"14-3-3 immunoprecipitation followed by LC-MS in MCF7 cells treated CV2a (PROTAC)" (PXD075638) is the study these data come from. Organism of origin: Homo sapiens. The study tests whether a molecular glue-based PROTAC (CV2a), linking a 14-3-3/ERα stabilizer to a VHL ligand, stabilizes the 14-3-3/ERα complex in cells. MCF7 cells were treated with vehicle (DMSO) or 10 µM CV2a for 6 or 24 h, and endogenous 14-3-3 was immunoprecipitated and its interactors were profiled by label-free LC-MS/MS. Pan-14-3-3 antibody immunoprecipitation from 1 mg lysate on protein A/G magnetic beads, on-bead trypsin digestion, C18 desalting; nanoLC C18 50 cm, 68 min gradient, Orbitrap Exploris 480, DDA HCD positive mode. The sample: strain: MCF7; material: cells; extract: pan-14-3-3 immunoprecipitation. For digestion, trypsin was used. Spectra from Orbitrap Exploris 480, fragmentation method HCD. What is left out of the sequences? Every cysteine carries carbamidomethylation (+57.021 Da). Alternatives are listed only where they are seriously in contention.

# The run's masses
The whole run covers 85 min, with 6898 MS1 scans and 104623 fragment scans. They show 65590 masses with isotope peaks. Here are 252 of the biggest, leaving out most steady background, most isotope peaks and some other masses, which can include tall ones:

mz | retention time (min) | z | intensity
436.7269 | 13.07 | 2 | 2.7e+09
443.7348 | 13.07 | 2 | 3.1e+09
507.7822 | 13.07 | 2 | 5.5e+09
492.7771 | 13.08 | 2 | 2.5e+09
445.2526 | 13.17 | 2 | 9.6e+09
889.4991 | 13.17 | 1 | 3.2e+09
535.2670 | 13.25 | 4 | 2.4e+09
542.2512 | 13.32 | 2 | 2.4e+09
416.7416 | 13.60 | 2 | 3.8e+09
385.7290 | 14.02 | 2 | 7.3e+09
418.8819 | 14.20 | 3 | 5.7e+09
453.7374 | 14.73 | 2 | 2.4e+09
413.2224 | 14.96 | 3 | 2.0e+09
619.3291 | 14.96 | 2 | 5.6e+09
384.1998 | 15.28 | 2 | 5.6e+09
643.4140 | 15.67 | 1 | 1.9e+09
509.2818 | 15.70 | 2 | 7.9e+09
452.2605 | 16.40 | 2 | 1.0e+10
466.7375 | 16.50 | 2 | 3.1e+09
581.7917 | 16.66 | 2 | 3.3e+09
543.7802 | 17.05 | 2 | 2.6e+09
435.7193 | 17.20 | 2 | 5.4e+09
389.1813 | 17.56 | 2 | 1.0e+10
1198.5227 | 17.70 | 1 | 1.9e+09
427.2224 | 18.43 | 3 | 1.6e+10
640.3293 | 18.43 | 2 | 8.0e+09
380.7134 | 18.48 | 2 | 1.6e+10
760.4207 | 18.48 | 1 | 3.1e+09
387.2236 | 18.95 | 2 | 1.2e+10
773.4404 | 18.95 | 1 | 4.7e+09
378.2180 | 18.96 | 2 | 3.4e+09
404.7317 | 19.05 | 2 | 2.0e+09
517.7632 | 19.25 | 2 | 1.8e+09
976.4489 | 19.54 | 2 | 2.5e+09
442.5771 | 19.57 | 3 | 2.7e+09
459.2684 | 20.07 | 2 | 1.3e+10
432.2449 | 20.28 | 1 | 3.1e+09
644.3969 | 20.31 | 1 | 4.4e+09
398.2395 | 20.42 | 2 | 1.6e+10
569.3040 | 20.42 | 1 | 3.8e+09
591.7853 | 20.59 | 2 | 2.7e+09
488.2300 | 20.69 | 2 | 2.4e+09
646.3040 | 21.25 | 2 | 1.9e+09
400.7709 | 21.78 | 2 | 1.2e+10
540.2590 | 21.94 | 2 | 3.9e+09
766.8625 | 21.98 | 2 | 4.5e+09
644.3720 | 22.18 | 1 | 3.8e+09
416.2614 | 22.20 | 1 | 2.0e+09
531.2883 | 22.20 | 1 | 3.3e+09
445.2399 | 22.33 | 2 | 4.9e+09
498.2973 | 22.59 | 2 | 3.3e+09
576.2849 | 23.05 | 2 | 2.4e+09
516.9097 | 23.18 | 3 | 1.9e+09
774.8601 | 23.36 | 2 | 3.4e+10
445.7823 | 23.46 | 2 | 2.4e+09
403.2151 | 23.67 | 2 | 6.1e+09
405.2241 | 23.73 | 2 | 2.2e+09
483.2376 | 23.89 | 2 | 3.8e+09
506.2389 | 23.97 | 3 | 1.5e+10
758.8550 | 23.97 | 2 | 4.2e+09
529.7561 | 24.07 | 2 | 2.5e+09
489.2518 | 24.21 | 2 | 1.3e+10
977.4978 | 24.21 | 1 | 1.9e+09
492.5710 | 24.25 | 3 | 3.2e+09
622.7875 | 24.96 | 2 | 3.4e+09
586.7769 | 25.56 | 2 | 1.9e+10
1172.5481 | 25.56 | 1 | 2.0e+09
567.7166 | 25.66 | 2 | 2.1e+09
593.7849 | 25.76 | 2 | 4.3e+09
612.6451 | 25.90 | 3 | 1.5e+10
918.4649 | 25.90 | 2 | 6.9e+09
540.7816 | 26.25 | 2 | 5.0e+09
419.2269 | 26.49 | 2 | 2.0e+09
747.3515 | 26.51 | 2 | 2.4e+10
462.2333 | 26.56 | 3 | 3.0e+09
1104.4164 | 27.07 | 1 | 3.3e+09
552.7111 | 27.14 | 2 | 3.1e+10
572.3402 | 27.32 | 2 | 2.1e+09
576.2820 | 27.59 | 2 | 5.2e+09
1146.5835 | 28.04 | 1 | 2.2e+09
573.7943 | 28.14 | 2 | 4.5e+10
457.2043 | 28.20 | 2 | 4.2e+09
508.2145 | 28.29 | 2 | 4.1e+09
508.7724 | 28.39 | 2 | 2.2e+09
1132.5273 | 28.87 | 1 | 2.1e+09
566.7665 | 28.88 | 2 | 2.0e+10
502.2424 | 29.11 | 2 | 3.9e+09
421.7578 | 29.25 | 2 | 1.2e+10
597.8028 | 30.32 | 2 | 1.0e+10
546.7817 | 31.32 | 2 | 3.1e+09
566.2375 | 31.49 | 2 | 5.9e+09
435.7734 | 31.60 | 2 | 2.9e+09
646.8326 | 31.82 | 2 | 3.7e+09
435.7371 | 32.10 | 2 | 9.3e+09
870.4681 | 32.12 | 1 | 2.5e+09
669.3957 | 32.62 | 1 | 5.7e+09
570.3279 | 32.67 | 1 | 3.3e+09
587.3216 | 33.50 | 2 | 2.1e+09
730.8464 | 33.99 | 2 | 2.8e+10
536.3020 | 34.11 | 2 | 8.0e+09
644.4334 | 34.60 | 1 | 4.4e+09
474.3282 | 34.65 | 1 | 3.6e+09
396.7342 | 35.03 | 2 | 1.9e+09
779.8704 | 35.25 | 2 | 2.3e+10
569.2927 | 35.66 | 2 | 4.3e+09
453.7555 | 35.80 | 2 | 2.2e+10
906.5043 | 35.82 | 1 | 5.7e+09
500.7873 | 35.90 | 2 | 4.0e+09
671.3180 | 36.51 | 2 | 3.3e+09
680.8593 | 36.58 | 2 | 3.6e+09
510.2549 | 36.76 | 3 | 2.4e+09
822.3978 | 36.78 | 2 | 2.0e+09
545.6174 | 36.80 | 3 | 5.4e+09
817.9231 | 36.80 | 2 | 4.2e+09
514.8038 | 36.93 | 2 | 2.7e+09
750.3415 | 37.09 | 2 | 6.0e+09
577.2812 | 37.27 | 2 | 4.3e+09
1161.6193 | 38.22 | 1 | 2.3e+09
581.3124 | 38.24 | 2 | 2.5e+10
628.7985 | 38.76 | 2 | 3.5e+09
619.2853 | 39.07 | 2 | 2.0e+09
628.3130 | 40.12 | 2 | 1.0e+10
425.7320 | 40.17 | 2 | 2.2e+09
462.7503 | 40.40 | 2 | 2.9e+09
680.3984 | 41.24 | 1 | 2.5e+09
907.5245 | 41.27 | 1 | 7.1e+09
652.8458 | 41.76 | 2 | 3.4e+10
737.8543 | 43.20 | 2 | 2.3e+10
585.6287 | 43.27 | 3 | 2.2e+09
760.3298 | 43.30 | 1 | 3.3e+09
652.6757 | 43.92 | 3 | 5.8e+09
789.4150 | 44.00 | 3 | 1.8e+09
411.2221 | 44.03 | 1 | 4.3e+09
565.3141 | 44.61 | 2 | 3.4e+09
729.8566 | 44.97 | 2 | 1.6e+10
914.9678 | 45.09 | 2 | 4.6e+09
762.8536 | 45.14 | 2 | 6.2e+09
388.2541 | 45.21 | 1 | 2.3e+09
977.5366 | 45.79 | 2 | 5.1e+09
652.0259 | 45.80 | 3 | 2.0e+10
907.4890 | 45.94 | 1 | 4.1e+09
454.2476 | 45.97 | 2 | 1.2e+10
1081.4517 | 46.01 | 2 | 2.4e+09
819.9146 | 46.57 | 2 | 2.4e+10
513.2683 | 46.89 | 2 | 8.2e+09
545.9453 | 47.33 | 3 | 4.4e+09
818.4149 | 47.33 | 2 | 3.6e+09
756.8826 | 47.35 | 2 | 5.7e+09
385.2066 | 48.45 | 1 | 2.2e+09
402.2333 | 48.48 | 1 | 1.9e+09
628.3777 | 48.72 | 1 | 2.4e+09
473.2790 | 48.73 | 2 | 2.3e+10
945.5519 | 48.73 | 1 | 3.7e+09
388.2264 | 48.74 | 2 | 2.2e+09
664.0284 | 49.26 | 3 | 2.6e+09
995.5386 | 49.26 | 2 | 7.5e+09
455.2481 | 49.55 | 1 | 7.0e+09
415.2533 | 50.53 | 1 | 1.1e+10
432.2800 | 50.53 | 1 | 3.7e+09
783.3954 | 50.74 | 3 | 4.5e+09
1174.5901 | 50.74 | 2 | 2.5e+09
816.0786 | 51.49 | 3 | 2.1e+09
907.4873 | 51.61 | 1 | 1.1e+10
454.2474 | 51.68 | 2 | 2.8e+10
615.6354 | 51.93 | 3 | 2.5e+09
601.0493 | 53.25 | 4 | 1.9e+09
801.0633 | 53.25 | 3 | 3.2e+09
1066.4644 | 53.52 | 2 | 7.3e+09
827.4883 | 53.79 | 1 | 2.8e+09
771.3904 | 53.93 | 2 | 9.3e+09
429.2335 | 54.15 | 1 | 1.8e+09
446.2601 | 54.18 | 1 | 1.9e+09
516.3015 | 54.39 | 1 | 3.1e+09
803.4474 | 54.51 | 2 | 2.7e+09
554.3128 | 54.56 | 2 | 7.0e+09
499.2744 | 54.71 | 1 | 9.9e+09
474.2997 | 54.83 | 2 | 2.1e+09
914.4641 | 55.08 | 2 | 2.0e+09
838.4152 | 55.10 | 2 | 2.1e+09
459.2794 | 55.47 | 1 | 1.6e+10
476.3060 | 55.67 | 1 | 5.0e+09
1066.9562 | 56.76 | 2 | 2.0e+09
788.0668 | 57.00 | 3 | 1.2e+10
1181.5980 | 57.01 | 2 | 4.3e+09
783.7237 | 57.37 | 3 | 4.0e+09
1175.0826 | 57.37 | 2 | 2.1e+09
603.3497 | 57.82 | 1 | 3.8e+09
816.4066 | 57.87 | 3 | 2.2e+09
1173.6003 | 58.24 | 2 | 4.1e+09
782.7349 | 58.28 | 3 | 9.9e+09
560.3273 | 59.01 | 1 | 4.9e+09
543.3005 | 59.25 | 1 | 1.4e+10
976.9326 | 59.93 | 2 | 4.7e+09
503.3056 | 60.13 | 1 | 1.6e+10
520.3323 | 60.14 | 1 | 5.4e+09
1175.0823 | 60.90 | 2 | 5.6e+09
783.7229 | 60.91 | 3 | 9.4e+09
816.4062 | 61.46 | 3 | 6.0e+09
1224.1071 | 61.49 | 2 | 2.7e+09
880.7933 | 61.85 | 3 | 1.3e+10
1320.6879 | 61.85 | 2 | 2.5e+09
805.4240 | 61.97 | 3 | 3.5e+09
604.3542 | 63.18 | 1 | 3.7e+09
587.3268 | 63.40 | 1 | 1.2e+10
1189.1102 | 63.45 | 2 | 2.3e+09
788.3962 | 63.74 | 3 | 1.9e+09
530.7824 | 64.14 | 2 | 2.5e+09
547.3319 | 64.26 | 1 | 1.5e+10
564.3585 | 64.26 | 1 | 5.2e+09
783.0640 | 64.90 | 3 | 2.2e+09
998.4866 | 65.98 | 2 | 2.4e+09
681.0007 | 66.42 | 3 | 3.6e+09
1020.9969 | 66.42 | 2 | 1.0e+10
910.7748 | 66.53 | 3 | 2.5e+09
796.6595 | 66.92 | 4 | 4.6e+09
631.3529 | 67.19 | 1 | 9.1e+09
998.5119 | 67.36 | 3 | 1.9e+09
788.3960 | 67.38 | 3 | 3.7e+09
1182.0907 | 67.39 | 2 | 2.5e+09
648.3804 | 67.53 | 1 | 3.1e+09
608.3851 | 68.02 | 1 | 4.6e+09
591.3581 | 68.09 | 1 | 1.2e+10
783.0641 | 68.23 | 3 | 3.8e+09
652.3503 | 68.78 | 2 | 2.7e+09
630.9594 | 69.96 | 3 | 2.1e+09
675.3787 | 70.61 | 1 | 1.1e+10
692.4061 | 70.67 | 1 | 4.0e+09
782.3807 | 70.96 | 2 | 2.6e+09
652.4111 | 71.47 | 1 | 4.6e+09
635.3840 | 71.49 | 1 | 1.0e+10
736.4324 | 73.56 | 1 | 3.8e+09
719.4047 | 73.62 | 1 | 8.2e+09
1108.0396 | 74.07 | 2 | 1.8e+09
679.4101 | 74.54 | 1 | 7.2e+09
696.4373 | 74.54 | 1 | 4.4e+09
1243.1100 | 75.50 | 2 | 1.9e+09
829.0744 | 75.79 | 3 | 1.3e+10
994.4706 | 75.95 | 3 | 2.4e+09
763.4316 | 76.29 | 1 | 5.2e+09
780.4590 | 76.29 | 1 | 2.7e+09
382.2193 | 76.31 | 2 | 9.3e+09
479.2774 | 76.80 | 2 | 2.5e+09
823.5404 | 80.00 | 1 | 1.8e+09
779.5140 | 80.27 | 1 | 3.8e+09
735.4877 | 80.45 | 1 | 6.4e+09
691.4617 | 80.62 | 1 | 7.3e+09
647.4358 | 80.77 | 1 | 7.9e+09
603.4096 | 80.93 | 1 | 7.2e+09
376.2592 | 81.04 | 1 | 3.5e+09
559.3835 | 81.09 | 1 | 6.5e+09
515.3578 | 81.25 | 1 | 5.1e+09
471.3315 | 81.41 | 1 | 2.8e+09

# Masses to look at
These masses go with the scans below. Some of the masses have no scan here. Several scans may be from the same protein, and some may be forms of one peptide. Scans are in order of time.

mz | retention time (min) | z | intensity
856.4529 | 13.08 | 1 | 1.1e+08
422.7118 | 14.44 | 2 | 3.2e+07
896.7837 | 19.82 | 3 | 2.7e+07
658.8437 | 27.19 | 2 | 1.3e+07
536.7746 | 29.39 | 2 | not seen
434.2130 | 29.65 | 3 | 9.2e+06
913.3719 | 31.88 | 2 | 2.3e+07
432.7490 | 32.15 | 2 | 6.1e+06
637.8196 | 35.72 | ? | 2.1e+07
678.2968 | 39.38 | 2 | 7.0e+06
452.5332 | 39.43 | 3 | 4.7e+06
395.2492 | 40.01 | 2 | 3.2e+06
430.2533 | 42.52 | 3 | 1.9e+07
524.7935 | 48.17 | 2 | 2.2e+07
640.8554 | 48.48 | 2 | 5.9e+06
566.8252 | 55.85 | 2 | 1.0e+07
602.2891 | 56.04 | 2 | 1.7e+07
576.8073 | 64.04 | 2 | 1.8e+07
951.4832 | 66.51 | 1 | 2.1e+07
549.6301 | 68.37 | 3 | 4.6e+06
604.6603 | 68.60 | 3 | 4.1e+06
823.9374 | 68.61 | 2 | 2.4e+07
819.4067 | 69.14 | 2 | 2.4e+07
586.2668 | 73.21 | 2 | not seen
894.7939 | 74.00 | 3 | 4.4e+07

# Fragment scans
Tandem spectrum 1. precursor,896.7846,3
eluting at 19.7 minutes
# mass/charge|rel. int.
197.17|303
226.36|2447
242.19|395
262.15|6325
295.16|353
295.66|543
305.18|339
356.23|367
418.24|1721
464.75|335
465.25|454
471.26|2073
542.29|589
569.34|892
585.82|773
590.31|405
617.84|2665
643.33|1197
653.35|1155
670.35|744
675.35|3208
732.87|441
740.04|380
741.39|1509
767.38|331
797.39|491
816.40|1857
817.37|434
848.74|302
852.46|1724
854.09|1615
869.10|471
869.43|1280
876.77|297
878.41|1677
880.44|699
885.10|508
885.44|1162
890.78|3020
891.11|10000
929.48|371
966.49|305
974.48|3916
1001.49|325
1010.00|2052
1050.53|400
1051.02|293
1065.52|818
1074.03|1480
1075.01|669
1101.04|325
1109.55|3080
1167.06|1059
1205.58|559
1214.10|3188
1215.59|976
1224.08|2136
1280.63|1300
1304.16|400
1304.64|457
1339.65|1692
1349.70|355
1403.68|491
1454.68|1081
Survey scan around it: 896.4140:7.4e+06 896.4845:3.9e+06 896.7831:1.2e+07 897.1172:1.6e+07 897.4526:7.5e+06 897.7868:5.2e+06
Top hit: no confident match

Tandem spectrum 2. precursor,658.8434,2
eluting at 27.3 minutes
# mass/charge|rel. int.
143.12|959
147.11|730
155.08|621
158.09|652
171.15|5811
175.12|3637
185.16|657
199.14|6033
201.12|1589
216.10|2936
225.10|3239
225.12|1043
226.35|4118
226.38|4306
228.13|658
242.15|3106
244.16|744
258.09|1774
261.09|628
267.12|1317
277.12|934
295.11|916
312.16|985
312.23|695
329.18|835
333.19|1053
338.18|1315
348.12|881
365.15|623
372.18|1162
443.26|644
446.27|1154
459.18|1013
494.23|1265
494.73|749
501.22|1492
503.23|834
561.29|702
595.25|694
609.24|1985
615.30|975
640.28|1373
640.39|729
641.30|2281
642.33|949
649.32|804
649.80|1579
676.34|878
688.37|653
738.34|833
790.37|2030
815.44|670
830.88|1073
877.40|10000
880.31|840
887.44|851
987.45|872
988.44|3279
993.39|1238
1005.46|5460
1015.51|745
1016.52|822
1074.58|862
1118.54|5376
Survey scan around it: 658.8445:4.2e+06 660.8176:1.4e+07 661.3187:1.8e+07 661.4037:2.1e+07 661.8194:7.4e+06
Top hit: VVIQSNDDIASR
Confidence in the match: confident
Fragment assignments: 158.09 [y1-NH3]; 171.15 [a2]; 175.12 [y1]; 199.14 [b2]; 216.10 [int(QS)]; 242.15 [int(IQ)]; 312.23 [b3]; 329.18 [int(IQS)]; 333.19 [y3]; 446.27 [y4]; 494.23 [y9-H2O^2]; 494.73 [y9-NH3^2]; 503.23 [y9^2]; 676.34 [y6]; 790.37 [y7]; 877.40 [y8]; 987.45 [y9-H2O]; 988.44 [y9-NH3]; 1005.46 [y9]; 1118.54 [y10]

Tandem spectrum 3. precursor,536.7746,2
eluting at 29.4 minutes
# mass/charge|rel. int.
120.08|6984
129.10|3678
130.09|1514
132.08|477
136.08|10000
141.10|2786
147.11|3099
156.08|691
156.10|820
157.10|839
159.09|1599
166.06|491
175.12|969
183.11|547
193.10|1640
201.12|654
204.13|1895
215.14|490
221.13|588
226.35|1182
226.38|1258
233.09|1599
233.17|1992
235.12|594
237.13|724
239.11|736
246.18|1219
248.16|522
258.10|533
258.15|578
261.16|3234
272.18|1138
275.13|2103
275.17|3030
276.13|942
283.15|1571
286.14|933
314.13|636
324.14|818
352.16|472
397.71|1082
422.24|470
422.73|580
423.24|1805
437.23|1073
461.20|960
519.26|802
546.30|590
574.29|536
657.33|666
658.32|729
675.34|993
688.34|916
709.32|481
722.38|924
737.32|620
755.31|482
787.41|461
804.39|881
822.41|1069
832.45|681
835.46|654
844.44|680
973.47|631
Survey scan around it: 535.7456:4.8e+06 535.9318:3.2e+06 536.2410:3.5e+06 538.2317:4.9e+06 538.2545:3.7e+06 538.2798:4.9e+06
Top hit: VGEVYQQLH
Confidence in the match: likely
Competing matches: VDALDHFQK - unlikely
Fragment assignments under the best match: 129.10 [a2]; 136.08 [immonium Y]; 156.08 [y1]; 157.10 [b2]; 258.15 [a3]; 286.14 [b3]; 519.26 [int(VYQQ)]; 658.32 [b6-H2O]; 688.34 [y5]; 787.41 [y6]; 804.39 [b7]; 973.47 [y8]

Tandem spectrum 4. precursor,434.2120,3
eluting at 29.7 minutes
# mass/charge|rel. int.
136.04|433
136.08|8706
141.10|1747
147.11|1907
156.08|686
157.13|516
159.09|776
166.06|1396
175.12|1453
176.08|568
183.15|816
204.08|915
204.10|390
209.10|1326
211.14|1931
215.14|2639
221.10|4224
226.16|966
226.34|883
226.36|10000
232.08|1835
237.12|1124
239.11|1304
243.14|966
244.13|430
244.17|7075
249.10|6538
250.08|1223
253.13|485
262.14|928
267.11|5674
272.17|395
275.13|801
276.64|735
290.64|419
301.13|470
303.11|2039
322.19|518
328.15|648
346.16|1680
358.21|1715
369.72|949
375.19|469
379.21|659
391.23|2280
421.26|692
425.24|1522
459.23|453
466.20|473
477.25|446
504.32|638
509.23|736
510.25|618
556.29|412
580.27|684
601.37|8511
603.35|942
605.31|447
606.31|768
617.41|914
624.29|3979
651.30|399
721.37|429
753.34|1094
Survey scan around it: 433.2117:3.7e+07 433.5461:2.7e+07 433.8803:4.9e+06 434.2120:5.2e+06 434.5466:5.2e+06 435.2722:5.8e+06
Top hit: AHHYAALAHYF
Confidence in the match: possible
Fragment assignments: 136.08 [immonium Y]; 209.10 [b2]; 290.64 [b5^2]; 328.15 [b3-H2O]; 346.16 [b3]; 466.20 [y3]; 509.23 [b4]; 580.27 [b5]; 651.30 [b6]; 721.37 [y6]

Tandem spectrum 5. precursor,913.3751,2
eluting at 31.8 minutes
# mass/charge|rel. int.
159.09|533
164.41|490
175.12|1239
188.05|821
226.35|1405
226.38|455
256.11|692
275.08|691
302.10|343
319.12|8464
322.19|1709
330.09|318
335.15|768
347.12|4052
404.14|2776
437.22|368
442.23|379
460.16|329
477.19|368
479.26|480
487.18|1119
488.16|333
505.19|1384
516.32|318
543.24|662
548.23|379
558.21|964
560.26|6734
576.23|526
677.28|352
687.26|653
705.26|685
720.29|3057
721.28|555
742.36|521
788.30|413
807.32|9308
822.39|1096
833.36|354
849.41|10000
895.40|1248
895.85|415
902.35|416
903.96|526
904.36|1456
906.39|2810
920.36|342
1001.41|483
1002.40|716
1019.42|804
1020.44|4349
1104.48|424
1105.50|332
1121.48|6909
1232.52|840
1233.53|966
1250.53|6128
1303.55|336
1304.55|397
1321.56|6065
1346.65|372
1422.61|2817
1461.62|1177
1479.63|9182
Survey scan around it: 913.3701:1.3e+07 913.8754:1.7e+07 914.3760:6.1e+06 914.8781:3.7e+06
Top hit: CWGTAETNVSCPQCR
Confidence in the match: confident
Fragment assignments: 159.09 [immonium W]; 175.12 [y1]; 319.12 [a2]; 335.15 [y2]; 347.12 [b2]; 404.14 [b3]; 477.19 [a4]; 487.18 [b4-H2O]; 505.19 [b4]; 543.24 [y4-NH3]; 548.23 [a5]; 558.21 [b5-H2O]; 560.26 [y4]; 576.23 [b5]; 687.26 [b6-H2O]; 705.26 [b6]; 720.29 [y5]; 788.30 [b7-H2O]; 807.32 [y6]; 833.36 [y14^2]; 902.35 [b8-H2O]; 904.36 [precursor-H2O^2]; 906.39 [y7]; 920.36 [b8]; 1001.41 [b9-H2O]; 1002.40 [b9-NH3]; 1019.42 [b9]; 1020.44 [y8]; 1121.48 [y9]; 1232.52 [y10-H2O]; 1233.53 [y10-H2O isotope]; 1250.53 [y10]; 1303.55 [y11-H2O]; 1304.55 [y11-NH3]; 1321.56 [y11]; 1422.61 [y12]; 1461.62 [y13-H2O]; 1479.63 [y13]

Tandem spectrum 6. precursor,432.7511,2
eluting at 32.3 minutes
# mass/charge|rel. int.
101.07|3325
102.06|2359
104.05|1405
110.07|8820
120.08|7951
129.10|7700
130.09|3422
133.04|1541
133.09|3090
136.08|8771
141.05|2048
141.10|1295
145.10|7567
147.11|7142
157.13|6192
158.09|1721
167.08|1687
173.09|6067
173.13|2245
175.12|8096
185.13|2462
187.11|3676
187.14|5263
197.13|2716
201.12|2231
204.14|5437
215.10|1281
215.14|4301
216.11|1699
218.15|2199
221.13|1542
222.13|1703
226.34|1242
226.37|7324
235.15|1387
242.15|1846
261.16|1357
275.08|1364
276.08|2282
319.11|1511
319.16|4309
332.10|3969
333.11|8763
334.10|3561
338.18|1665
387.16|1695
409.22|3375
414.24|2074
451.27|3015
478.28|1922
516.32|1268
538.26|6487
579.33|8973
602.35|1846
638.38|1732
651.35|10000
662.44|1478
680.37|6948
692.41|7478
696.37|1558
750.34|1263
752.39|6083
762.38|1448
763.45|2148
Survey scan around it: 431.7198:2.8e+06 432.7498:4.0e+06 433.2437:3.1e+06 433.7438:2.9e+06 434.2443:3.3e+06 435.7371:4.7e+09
Top hit: TALQLYR
Confidence in the match: confident
Fragment assignments: 101.07 [immonium Q]; 136.08 [immonium Y]; 145.10 [a2]; 158.09 [y1-NH3]; 173.09 [b2]; 175.12 [y1]; 338.18 [y2]; 414.24 [b4]; 451.27 [y3]; 579.33 [y4]; 692.41 [y5]; 763.45 [y6]

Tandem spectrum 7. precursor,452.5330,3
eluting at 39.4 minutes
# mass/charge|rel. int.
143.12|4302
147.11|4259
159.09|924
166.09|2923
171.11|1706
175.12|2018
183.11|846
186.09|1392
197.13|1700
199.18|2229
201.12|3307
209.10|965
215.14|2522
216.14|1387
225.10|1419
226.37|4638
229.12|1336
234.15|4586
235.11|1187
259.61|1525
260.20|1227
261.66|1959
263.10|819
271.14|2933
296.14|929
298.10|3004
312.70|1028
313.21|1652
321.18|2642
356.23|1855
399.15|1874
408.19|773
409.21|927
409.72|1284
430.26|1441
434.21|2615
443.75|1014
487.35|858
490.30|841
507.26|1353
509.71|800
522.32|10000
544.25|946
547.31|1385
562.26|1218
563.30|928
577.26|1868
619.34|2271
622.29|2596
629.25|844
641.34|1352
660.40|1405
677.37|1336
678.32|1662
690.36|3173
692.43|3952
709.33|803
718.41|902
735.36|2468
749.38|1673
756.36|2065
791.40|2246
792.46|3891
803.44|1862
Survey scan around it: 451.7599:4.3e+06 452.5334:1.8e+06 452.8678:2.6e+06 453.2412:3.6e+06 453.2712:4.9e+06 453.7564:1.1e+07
Top hit: CHTFTFSHATF
Confidence in the match: probable
Fragment assignments: 166.09 [y1]; 298.10 [b2]; 399.15 [b3]; 509.71 [b8^2]; 544.25 [y5-H2O]; 562.26 [y5]; 629.25 [b5-H2O]; 709.33 [y6]

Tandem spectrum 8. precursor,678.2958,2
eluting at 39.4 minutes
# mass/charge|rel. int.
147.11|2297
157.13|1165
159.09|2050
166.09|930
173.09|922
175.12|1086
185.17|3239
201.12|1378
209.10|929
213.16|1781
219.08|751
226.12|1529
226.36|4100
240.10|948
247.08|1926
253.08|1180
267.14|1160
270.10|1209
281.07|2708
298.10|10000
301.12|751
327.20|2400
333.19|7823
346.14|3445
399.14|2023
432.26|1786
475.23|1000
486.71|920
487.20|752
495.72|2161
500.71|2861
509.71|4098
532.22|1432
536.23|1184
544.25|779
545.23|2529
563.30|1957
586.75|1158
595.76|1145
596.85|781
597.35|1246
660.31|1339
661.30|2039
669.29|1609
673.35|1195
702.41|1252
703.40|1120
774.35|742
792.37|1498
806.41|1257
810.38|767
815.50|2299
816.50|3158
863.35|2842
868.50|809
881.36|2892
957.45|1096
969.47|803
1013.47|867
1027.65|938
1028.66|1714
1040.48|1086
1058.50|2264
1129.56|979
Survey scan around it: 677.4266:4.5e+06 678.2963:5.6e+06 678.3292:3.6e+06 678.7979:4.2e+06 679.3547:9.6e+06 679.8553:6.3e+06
Same neutral mass as scan 7, at another charge and at about the same time. Shared peaks include that scan's b2, b3, b8^2 and y1.
Top hit: CHTFTFSHATF
Confidence in the match: confident
Fragment assignments: 166.09 [y1]; 267.14 [y2]; 270.10 [a2]; 298.10 [b2]; 399.14 [b3]; 475.23 [y4]; 500.71 [b8-H2O^2]; 509.71 [b8^2]; 536.23 [b9-H2O^2]; 544.25 [y5-H2O]; 545.23 [b9^2]; 586.75 [b10-H2O^2]; 595.76 [b10^2]; 669.29 [precursor-H2O^2]; 792.37 [y7-H2O]; 810.38 [y7]; 863.35 [b7-H2O]; 881.36 [b7]; 957.45 [y8]; 1040.48 [y9-H2O]; 1058.50 [y9]

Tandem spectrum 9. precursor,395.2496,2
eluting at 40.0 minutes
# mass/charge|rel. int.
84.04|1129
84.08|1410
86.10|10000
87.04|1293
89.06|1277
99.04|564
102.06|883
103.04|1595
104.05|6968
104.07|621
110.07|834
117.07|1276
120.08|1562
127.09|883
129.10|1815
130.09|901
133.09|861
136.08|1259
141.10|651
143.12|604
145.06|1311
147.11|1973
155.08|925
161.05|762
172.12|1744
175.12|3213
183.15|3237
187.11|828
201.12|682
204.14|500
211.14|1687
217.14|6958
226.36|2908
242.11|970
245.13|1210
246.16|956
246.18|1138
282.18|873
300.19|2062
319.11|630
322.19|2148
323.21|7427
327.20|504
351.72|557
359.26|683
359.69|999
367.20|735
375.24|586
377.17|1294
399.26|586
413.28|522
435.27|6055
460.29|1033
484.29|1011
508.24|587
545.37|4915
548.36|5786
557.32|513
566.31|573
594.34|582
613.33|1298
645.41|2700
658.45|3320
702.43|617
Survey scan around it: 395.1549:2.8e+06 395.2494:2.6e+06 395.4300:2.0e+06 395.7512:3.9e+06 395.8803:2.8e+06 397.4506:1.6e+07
Top hit: MLSVLVK
Confidence in the match: likely
Fragment assignments: 84.08 [immonium K-NH3]; 86.10 [immonium L/I]; 104.05 [immonium M]; 129.10 [y1-H2O]; 130.09 [y1-NH3]; 147.11 [y1]; 217.14 [a2]; 245.13 [b2]; 246.18 [y2]; 282.18 [int(LSV-H2O)]; 300.19 [int(LSV)]; 413.28 [int(LSVL)]; 545.37 [y5]; 658.45 [y6]

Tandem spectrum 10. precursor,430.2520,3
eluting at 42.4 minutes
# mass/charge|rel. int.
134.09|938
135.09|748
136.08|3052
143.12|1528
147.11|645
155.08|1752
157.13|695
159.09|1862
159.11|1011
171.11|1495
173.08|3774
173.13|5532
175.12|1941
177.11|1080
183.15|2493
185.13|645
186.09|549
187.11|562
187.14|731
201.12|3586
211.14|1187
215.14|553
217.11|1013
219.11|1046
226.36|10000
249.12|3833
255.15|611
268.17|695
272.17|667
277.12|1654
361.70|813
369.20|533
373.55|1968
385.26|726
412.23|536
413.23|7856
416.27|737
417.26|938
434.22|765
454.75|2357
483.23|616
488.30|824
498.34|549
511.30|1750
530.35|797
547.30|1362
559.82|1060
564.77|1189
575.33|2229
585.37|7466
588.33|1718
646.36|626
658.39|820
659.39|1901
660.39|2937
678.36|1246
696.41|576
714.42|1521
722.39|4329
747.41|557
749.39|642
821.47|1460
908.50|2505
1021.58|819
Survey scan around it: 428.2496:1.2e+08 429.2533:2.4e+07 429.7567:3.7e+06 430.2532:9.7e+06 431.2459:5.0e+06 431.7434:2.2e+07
Top hit: LGPLSVFSANKR
Confidence in the match: confident
Fragment assignments: 143.12 [a2]; 171.11 [b2]; 175.12 [y1]; 268.17 [b3]; 361.70 [y6^2]; 373.55 [y10^3]; 417.26 [y3]; 454.75 [y8^2]; 488.30 [y4]; 511.30 [y9^2]; 559.82 [y10^2]; 575.33 [y5]; 588.33 [y11^2]; 696.41 [b7-H2O]; 714.42 [b7]; 722.39 [y6]; 821.47 [y7]; 908.50 [y8]; 1021.58 [y9]

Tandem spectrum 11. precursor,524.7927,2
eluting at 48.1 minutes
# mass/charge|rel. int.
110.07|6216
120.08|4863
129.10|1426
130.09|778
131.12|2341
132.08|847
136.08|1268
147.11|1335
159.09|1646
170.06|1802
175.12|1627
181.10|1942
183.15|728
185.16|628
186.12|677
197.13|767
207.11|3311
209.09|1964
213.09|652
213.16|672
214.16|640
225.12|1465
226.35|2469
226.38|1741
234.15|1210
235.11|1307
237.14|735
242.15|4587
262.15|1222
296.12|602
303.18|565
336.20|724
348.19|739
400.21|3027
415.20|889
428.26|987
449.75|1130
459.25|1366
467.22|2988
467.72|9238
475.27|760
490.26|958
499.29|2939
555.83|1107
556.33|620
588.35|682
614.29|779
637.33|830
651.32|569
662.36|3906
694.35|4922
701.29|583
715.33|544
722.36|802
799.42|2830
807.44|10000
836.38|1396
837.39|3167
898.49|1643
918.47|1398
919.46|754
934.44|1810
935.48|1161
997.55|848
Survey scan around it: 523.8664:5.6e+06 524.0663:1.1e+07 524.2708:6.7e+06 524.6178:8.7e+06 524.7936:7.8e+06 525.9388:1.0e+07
Top hit: IQLGFVESR
Confidence in the match: confident
Fragment assignments: 120.08 [immonium F]; 175.12 [y1]; 214.16 [a2]; 225.12 [b2-NH3]; 242.15 [b2]; 262.15 [y2]; 459.25 [y8-H2O^2]; 490.26 [y4]; 637.33 [y5]; 694.35 [y6]; 807.44 [y7]; 918.47 [y8-NH3]

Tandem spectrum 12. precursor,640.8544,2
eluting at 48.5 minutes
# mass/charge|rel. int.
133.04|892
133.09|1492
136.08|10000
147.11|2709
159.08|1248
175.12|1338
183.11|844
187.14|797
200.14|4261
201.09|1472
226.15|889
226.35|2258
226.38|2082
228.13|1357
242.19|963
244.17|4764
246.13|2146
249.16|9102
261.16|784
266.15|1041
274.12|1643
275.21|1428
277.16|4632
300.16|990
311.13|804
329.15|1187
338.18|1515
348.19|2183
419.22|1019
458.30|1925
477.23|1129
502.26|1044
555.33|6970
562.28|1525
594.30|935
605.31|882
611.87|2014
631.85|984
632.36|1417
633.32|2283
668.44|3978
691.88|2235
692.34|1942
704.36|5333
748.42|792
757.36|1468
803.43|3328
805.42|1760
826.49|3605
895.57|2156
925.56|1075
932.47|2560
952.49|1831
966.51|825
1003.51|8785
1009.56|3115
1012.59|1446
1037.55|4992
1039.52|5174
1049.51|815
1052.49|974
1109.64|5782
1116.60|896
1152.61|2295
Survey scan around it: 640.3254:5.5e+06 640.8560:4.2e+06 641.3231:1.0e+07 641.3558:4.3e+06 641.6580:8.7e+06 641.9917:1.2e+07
Top hit: KLSFLSWGTNK
Confidence in the match: confident
Fragment assignments: 147.11 [y1]; 242.19 [b2]; 261.16 [y2]; 348.19 [int(LSF)]; 419.22 [y4]; 605.31 [y5]; 631.85 [precursor-H2O^2]; 692.34 [y6]; 805.42 [y7]; 952.49 [y8]; 1039.52 [y9]; 1116.60 [b10-H2O]; 1152.61 [y10]

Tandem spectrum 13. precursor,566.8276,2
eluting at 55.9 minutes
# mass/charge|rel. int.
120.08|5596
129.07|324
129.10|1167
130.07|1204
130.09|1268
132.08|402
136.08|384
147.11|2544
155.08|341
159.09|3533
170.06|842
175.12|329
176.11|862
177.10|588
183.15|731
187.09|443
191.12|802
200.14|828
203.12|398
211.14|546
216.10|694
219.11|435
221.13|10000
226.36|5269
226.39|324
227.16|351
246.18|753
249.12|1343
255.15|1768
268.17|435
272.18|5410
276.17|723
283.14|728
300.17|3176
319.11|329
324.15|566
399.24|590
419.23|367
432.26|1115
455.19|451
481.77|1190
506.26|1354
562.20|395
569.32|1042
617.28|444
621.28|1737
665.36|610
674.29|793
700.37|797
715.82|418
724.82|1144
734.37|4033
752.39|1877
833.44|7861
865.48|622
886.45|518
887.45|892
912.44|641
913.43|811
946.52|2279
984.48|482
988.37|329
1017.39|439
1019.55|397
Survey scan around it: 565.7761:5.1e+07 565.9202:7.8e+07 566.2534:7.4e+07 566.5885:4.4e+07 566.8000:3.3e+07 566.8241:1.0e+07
Relative to scan 10, this peptide measures about 156.09 Da lighter. Recurring here: scan 10's b3. Moved by the same mass, divided by the ion's charge: scan 10's y5 to 419.23 (y4 here), y7 to 665.36 (y6 here), y8 to 752.39 (y7 here), y9 to 865.48 (y8 here), y10^2 to 481.77 (y9^2 here).
Top hit: LGPLSVFSANK
Confidence in the match: probable
Fragment assignments: 120.08 [immonium F]; 129.10 [y1-H2O]; 130.09 [y1-NH3]; 147.11 [y1]; 268.17 [b3]; 419.23 [y4]; 481.77 [y9^2]; 665.36 [y6]; 752.39 [y7]; 865.48 [y8]; 1019.55 [y10]
Further peaks fit a co-eluting peptide: WLVLDTETR (2+, m/z 566.80): 175.12 [y1]; 276.17 [y2]; 300.17 [b2]; 399.24 [b3]; 506.26 [y4]; 621.28 [y5]; 734.37 [y6]; 833.44 [y7]; 946.52 [y8]

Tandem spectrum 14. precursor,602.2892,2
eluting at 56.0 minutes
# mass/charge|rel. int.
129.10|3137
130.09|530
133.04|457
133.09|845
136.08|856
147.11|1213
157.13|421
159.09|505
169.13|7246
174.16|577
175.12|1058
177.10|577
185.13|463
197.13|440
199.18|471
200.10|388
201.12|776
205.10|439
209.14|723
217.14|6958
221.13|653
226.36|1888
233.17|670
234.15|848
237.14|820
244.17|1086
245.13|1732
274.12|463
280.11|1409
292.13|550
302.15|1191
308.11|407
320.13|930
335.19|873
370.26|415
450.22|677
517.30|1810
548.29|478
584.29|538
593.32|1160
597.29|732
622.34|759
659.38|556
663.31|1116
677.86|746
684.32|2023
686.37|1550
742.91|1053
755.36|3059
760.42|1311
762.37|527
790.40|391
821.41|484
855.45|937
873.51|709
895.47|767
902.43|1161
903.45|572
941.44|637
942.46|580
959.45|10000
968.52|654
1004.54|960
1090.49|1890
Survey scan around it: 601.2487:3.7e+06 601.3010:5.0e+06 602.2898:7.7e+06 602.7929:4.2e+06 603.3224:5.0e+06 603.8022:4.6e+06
Top hit: LMGFASFDSTK
Confidence in the match: confident
Fragment assignments: 129.10 [y1-H2O]; 130.09 [y1-NH3]; 147.11 [y1]; 177.10 [int(GF-CO)]; 205.10 [int(GF)]; 217.14 [a2]; 245.13 [b2]; 302.15 [b3]; 335.19 [y3]; 450.22 [y4]; 597.29 [y5]; 684.32 [y6]; 755.36 [y7]; 902.43 [y8]; 941.44 [y9-H2O]; 959.45 [y9]; 1090.49 [y10]

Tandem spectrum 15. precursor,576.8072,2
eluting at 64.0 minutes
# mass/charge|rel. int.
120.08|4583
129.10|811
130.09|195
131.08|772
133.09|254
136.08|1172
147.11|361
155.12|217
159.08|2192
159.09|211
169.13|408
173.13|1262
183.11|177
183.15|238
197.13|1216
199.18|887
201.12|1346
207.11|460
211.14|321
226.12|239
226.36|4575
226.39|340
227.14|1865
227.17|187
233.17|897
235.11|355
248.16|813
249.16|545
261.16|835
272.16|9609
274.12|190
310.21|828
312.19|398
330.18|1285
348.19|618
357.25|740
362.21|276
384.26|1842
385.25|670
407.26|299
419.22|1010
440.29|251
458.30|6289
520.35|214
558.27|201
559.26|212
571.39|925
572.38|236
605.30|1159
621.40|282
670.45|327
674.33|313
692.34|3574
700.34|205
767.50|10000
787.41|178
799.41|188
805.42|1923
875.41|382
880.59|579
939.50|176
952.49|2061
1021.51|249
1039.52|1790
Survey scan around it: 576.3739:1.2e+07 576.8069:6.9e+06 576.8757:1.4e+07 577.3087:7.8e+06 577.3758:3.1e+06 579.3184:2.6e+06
Against scan 12, this peptide measures about 128.09 Da lighter. The peaks in common include scan 12's y1, y2, y4, y5, y6, y7, y8 and y9.
Top hit: LSFLSWGTNK
Confidence in the match: confident
Fragment assignments: 120.08 [immonium F]; 129.10 [y1-H2O]; 130.09 [y1-NH3]; 147.11 [y1]; 159.09 [immonium W]; 173.13 [a2]; 183.11 [b2-H2O]; 201.12 [b2]; 261.16 [y2]; 330.18 [b3-H2O]; 348.19 [b3]; 362.21 [y3]; 419.22 [y4]; 605.30 [y5]; 674.33 [y6-H2O]; 692.34 [y6]; 787.41 [y7-H2O]; 805.42 [y7]; 952.49 [y8]; 1021.51 [y9-H2O]; 1039.52 [y9]

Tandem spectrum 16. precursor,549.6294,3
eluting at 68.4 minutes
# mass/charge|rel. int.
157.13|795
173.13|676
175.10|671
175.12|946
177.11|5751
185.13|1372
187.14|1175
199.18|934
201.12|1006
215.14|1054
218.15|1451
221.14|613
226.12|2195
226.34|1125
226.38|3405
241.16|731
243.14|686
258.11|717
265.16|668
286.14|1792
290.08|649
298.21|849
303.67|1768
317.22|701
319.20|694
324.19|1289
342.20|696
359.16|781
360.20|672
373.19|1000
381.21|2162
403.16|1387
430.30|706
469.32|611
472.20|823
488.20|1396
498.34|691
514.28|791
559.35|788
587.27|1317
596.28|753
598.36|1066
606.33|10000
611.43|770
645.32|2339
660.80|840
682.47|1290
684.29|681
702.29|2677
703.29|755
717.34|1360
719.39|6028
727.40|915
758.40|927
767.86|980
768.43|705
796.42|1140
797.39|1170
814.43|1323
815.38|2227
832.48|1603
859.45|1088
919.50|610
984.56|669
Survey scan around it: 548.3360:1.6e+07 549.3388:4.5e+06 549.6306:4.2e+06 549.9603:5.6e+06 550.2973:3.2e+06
Top hit: TEQEVDIILPQFSK
Confidence in the match: probable
Fragment assignments: 303.67 [y5^2]; 342.20 [int(DII)]; 359.16 [b3]; 373.19 [int(PQF)]; 381.21 [y3]; 472.20 [int(QEVD)]; 488.20 [b4]; 587.27 [b5]; 606.33 [y5]; 684.29 [b6-H2O]; 702.29 [b6]; 815.38 [b7]; 832.48 [y7]

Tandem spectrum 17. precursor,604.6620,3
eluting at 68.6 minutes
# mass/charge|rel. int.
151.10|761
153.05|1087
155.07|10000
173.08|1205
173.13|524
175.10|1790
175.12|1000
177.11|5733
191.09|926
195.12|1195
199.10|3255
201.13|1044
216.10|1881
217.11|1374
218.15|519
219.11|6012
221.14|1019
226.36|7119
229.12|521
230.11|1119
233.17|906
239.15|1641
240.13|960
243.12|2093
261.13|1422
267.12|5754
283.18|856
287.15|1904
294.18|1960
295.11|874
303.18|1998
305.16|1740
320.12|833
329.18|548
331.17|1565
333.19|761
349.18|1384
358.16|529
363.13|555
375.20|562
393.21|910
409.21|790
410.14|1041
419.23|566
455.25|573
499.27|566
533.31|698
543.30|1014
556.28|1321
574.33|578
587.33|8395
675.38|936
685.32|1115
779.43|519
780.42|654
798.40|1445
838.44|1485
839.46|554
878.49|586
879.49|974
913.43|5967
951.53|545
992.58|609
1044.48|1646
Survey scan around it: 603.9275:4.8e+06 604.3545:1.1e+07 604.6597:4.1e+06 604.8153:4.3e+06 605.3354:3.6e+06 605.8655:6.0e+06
Top hit: ASVLFNTGALYTQIGTR
Confidence in the match: probable
Fragment assignments: 175.12 [y1]; 240.13 [b3-H2O]; 333.19 [y3]; 574.33 [y5]; 675.38 [y6]; 838.44 [y7]; 951.53 [y8]
Further peaks fit a co-eluting peptide: YMDIEFDFK (2+, m/z 604.27): 294.18 [y2]; 295.11 [b2]; 409.21 [y3]; 410.14 [b3]; 685.32 [y5]; 798.40 [y6]; 913.43 [y7]; 1044.48 [y8]

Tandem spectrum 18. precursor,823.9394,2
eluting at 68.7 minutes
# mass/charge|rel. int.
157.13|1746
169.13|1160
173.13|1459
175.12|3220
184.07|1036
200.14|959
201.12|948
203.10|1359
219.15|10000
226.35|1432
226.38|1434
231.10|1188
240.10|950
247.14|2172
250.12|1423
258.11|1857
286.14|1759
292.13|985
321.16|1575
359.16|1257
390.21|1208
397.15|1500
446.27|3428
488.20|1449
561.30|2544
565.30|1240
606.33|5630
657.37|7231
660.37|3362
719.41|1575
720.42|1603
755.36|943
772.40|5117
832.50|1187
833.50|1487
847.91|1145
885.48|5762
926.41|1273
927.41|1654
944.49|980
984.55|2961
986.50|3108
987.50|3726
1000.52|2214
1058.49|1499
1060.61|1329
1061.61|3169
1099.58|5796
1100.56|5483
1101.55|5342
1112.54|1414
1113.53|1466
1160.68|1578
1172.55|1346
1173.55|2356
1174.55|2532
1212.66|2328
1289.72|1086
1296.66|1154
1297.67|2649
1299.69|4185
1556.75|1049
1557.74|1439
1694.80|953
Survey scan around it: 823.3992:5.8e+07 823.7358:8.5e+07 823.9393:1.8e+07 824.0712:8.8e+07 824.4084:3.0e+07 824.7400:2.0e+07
Same neutral mass as scan 16, at another charge and at about the same time. The peaks in common include that scan's b3, b4 and y5.
Top hit: TEQEVDIILPQFSK
Confidence in the match: probable
Fragment assignments: 203.10 [a2]; 231.10 [b2]; 359.16 [b3]; 488.20 [b4]; 606.33 [y5]; 719.41 [y6]; 832.50 [y7]; 1060.61 [y9]
Further peaks fit a co-eluting peptide: FVDGLMIHSGDPVNYYVDTAVR (3+, m/z 823.41): 175.12 [y1]; 247.14 [b2]; 446.27 [y4]; 561.30 [y5]; 660.37 [y6]; 986.50 [y8]; 1172.55 [b11]; 1296.66 [y11]

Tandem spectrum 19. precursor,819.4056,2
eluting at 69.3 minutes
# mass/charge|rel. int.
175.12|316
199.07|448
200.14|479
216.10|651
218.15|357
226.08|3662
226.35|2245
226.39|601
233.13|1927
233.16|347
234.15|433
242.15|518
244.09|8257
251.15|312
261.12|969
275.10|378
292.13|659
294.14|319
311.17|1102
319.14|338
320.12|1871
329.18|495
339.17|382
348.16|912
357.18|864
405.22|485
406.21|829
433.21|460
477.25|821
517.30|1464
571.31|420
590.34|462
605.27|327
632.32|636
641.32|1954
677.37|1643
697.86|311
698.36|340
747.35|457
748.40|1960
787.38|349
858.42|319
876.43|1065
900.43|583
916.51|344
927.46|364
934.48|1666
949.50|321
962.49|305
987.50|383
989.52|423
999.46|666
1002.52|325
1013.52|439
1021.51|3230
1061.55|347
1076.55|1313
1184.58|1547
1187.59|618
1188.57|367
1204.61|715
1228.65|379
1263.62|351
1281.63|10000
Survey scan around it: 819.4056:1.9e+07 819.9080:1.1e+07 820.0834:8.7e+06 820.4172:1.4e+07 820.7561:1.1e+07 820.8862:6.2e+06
Top hit: ENIPYSWASLACVK
Confidence in the match: confident
Fragment assignments: 216.10 [a2]; 226.08 [b2-H2O]; 233.13 [int(PY-CO)]; 244.09 [b2]; 261.12 [int(PY)]; 329.18 [a3]; 339.17 [b3-H2O]; 348.16 [int(PYS)]; 357.18 [b3]; 406.21 [y3]; 477.25 [y4]; 590.34 [y5]; 605.27 [int(PYSWA)]; 632.32 [y11-H2O^2]; 641.32 [y11^2]; 677.37 [y6]; 697.86 [y12^2]; 698.36 [y12^2 isotope]; 748.40 [y7]; 934.48 [y8]; 1021.51 [y9]; 1184.58 [y10]; 1263.62 [y11-H2O]; 1281.63 [y11]

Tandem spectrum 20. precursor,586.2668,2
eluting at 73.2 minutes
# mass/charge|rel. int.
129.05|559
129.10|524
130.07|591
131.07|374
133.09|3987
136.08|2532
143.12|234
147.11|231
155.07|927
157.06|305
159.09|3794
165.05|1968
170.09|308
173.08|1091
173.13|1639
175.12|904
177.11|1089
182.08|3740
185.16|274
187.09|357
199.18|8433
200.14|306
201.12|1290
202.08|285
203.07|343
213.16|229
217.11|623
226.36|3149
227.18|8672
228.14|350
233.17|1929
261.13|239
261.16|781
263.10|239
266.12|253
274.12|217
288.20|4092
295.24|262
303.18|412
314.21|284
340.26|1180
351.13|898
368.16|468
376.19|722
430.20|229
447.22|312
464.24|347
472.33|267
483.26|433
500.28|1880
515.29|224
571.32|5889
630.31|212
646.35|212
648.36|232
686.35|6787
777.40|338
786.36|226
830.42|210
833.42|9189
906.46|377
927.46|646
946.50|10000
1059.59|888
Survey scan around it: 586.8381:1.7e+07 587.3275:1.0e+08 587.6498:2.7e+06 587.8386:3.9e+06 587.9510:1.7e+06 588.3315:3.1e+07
Top hit: SLLNSDSSWY
Confidence in the match: probable
Fragment assignments: 136.08 [immonium Y]; 159.09 [immonium W]; 173.13 [a2]; 182.08 [y1]; 201.12 [b2]; 314.21 [b3]; 368.16 [y2]; 515.29 [b5]; 630.31 [b6]; 786.36 [b8-H2O]

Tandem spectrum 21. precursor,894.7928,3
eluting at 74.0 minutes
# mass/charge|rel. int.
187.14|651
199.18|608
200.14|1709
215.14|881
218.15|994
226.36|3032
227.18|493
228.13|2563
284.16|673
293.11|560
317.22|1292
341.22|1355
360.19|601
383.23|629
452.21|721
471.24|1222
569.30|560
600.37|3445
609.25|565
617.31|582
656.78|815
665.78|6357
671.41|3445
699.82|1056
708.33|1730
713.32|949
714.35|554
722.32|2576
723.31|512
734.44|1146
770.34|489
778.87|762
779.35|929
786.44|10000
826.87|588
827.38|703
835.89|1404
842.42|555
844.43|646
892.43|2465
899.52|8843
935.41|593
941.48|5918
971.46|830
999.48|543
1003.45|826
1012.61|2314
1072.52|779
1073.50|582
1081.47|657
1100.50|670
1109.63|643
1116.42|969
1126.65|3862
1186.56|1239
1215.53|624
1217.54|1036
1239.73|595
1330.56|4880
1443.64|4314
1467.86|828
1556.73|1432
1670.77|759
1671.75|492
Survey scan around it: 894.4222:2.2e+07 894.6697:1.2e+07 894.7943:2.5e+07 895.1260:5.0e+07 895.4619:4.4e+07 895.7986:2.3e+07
Top hit: LTYAQHQEEDDLLNLIDAPSVVAK
Confidence in the match: confident
Fragment assignments: 187.14 [a2]; 199.18 [int(LL-CO)]; 200.14 [y2-H2O]; 215.14 [b2]; 218.15 [y2]; 227.18 [int(LL)]; 228.13 [int(LN)]; 284.16 [int(PSV)]; 317.22 [y3]; 341.22 [int(LLN)]; 360.19 [b3-H2O]; 383.23 [int(PSVV)]; 600.37 [y6]; 656.78 [b11-H2O^2]; 665.78 [b11^2]; 671.41 [y7]; 713.32 [b12-H2O^2]; 722.32 [b12^2]; 778.87 [b13^2]; 786.44 [y8]; 827.38 [b14-NH3^2]; 835.89 [b14^2]; 842.42 [b7]; 892.43 [b15^2]; 899.52 [y9]; 971.46 [b8]; 1012.61 [y10]; 1100.50 [b9]; 1109.63 [y11-NH3]; 1126.65 [y11]; 1215.53 [b10]; 1239.73 [y12]; 1330.56 [b11]; 1443.64 [b12]; 1556.73 [b13]; 1670.77 [b14]

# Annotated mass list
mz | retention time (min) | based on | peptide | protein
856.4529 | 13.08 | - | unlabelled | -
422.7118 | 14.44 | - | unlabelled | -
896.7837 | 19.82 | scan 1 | unlabelled | -
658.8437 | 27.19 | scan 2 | VVIQSNDDIASR | USP9X
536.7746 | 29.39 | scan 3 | VGEVYQQLH (uncertain) | RHPN2 (or a close relative), if the peptide is right
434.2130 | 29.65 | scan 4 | AHHYAALAHYF (uncertain) | RHPN2, if the peptide is right
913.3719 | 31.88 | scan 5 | CWGTAETNVSCPQCR | TRIM27
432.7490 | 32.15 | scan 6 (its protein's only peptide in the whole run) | TALQLYR | PAN2 (rests on one peptide)
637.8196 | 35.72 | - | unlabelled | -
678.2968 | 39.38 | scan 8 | CHTFTFSHATF | TRIM27
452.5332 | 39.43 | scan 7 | CHTFTFSHATF | TRIM27
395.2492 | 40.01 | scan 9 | MLSVLVK (uncertain) | RHPN2 (or a close relative), if the peptide is right
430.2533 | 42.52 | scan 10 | LGPLSVFSANKR | RHPN2
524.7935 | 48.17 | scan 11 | IQLGFVESR | RHPN2
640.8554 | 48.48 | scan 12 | KLSFLSWGTNK | RHPN2 (or a close relative)
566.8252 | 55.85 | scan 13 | LGPLSVFSANK | RHPN2
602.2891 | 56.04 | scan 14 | LMGFASFDSTK | SNRNP27
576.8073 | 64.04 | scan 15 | LSFLSWGTNK | RHPN2 (or a close relative)
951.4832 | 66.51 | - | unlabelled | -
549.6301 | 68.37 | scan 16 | TEQEVDIILPQFSK | RHPN2
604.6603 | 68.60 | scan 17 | ASVLFNTGALYTQIGTR | RHPN2
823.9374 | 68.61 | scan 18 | TEQEVDIILPQFSK | RHPN2
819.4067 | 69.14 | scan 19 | ENIPYSWASLACVK | RHPN2 (or a close relative)
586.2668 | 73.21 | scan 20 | SLLNSDSSWY | RHPN2
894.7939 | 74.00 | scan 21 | LTYAQHQEEDDLLNLIDAPSVVAK | RHPN2

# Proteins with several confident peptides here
- Scans 5, 7 and 8: 2 peptides of Zinc finger protein RFP (TRIM27, P14373). These scans cover residues 43-57 and 456-466 of its 513 residues.
- Scans 10, 11, 12, 13, 15, 16, 17, 18, 19, 20 and 21: 10 peptides of Rhophilin-2 (RHPN2, Q8IUC4). These scans cover residues 176-184, 217-233, 335-348, 452-489, 499-510, 637-647 and 677-686 of its 686 residues. 3 of the peptides could also come from a close relative. Scans 3, 4 and 9 may belong here too.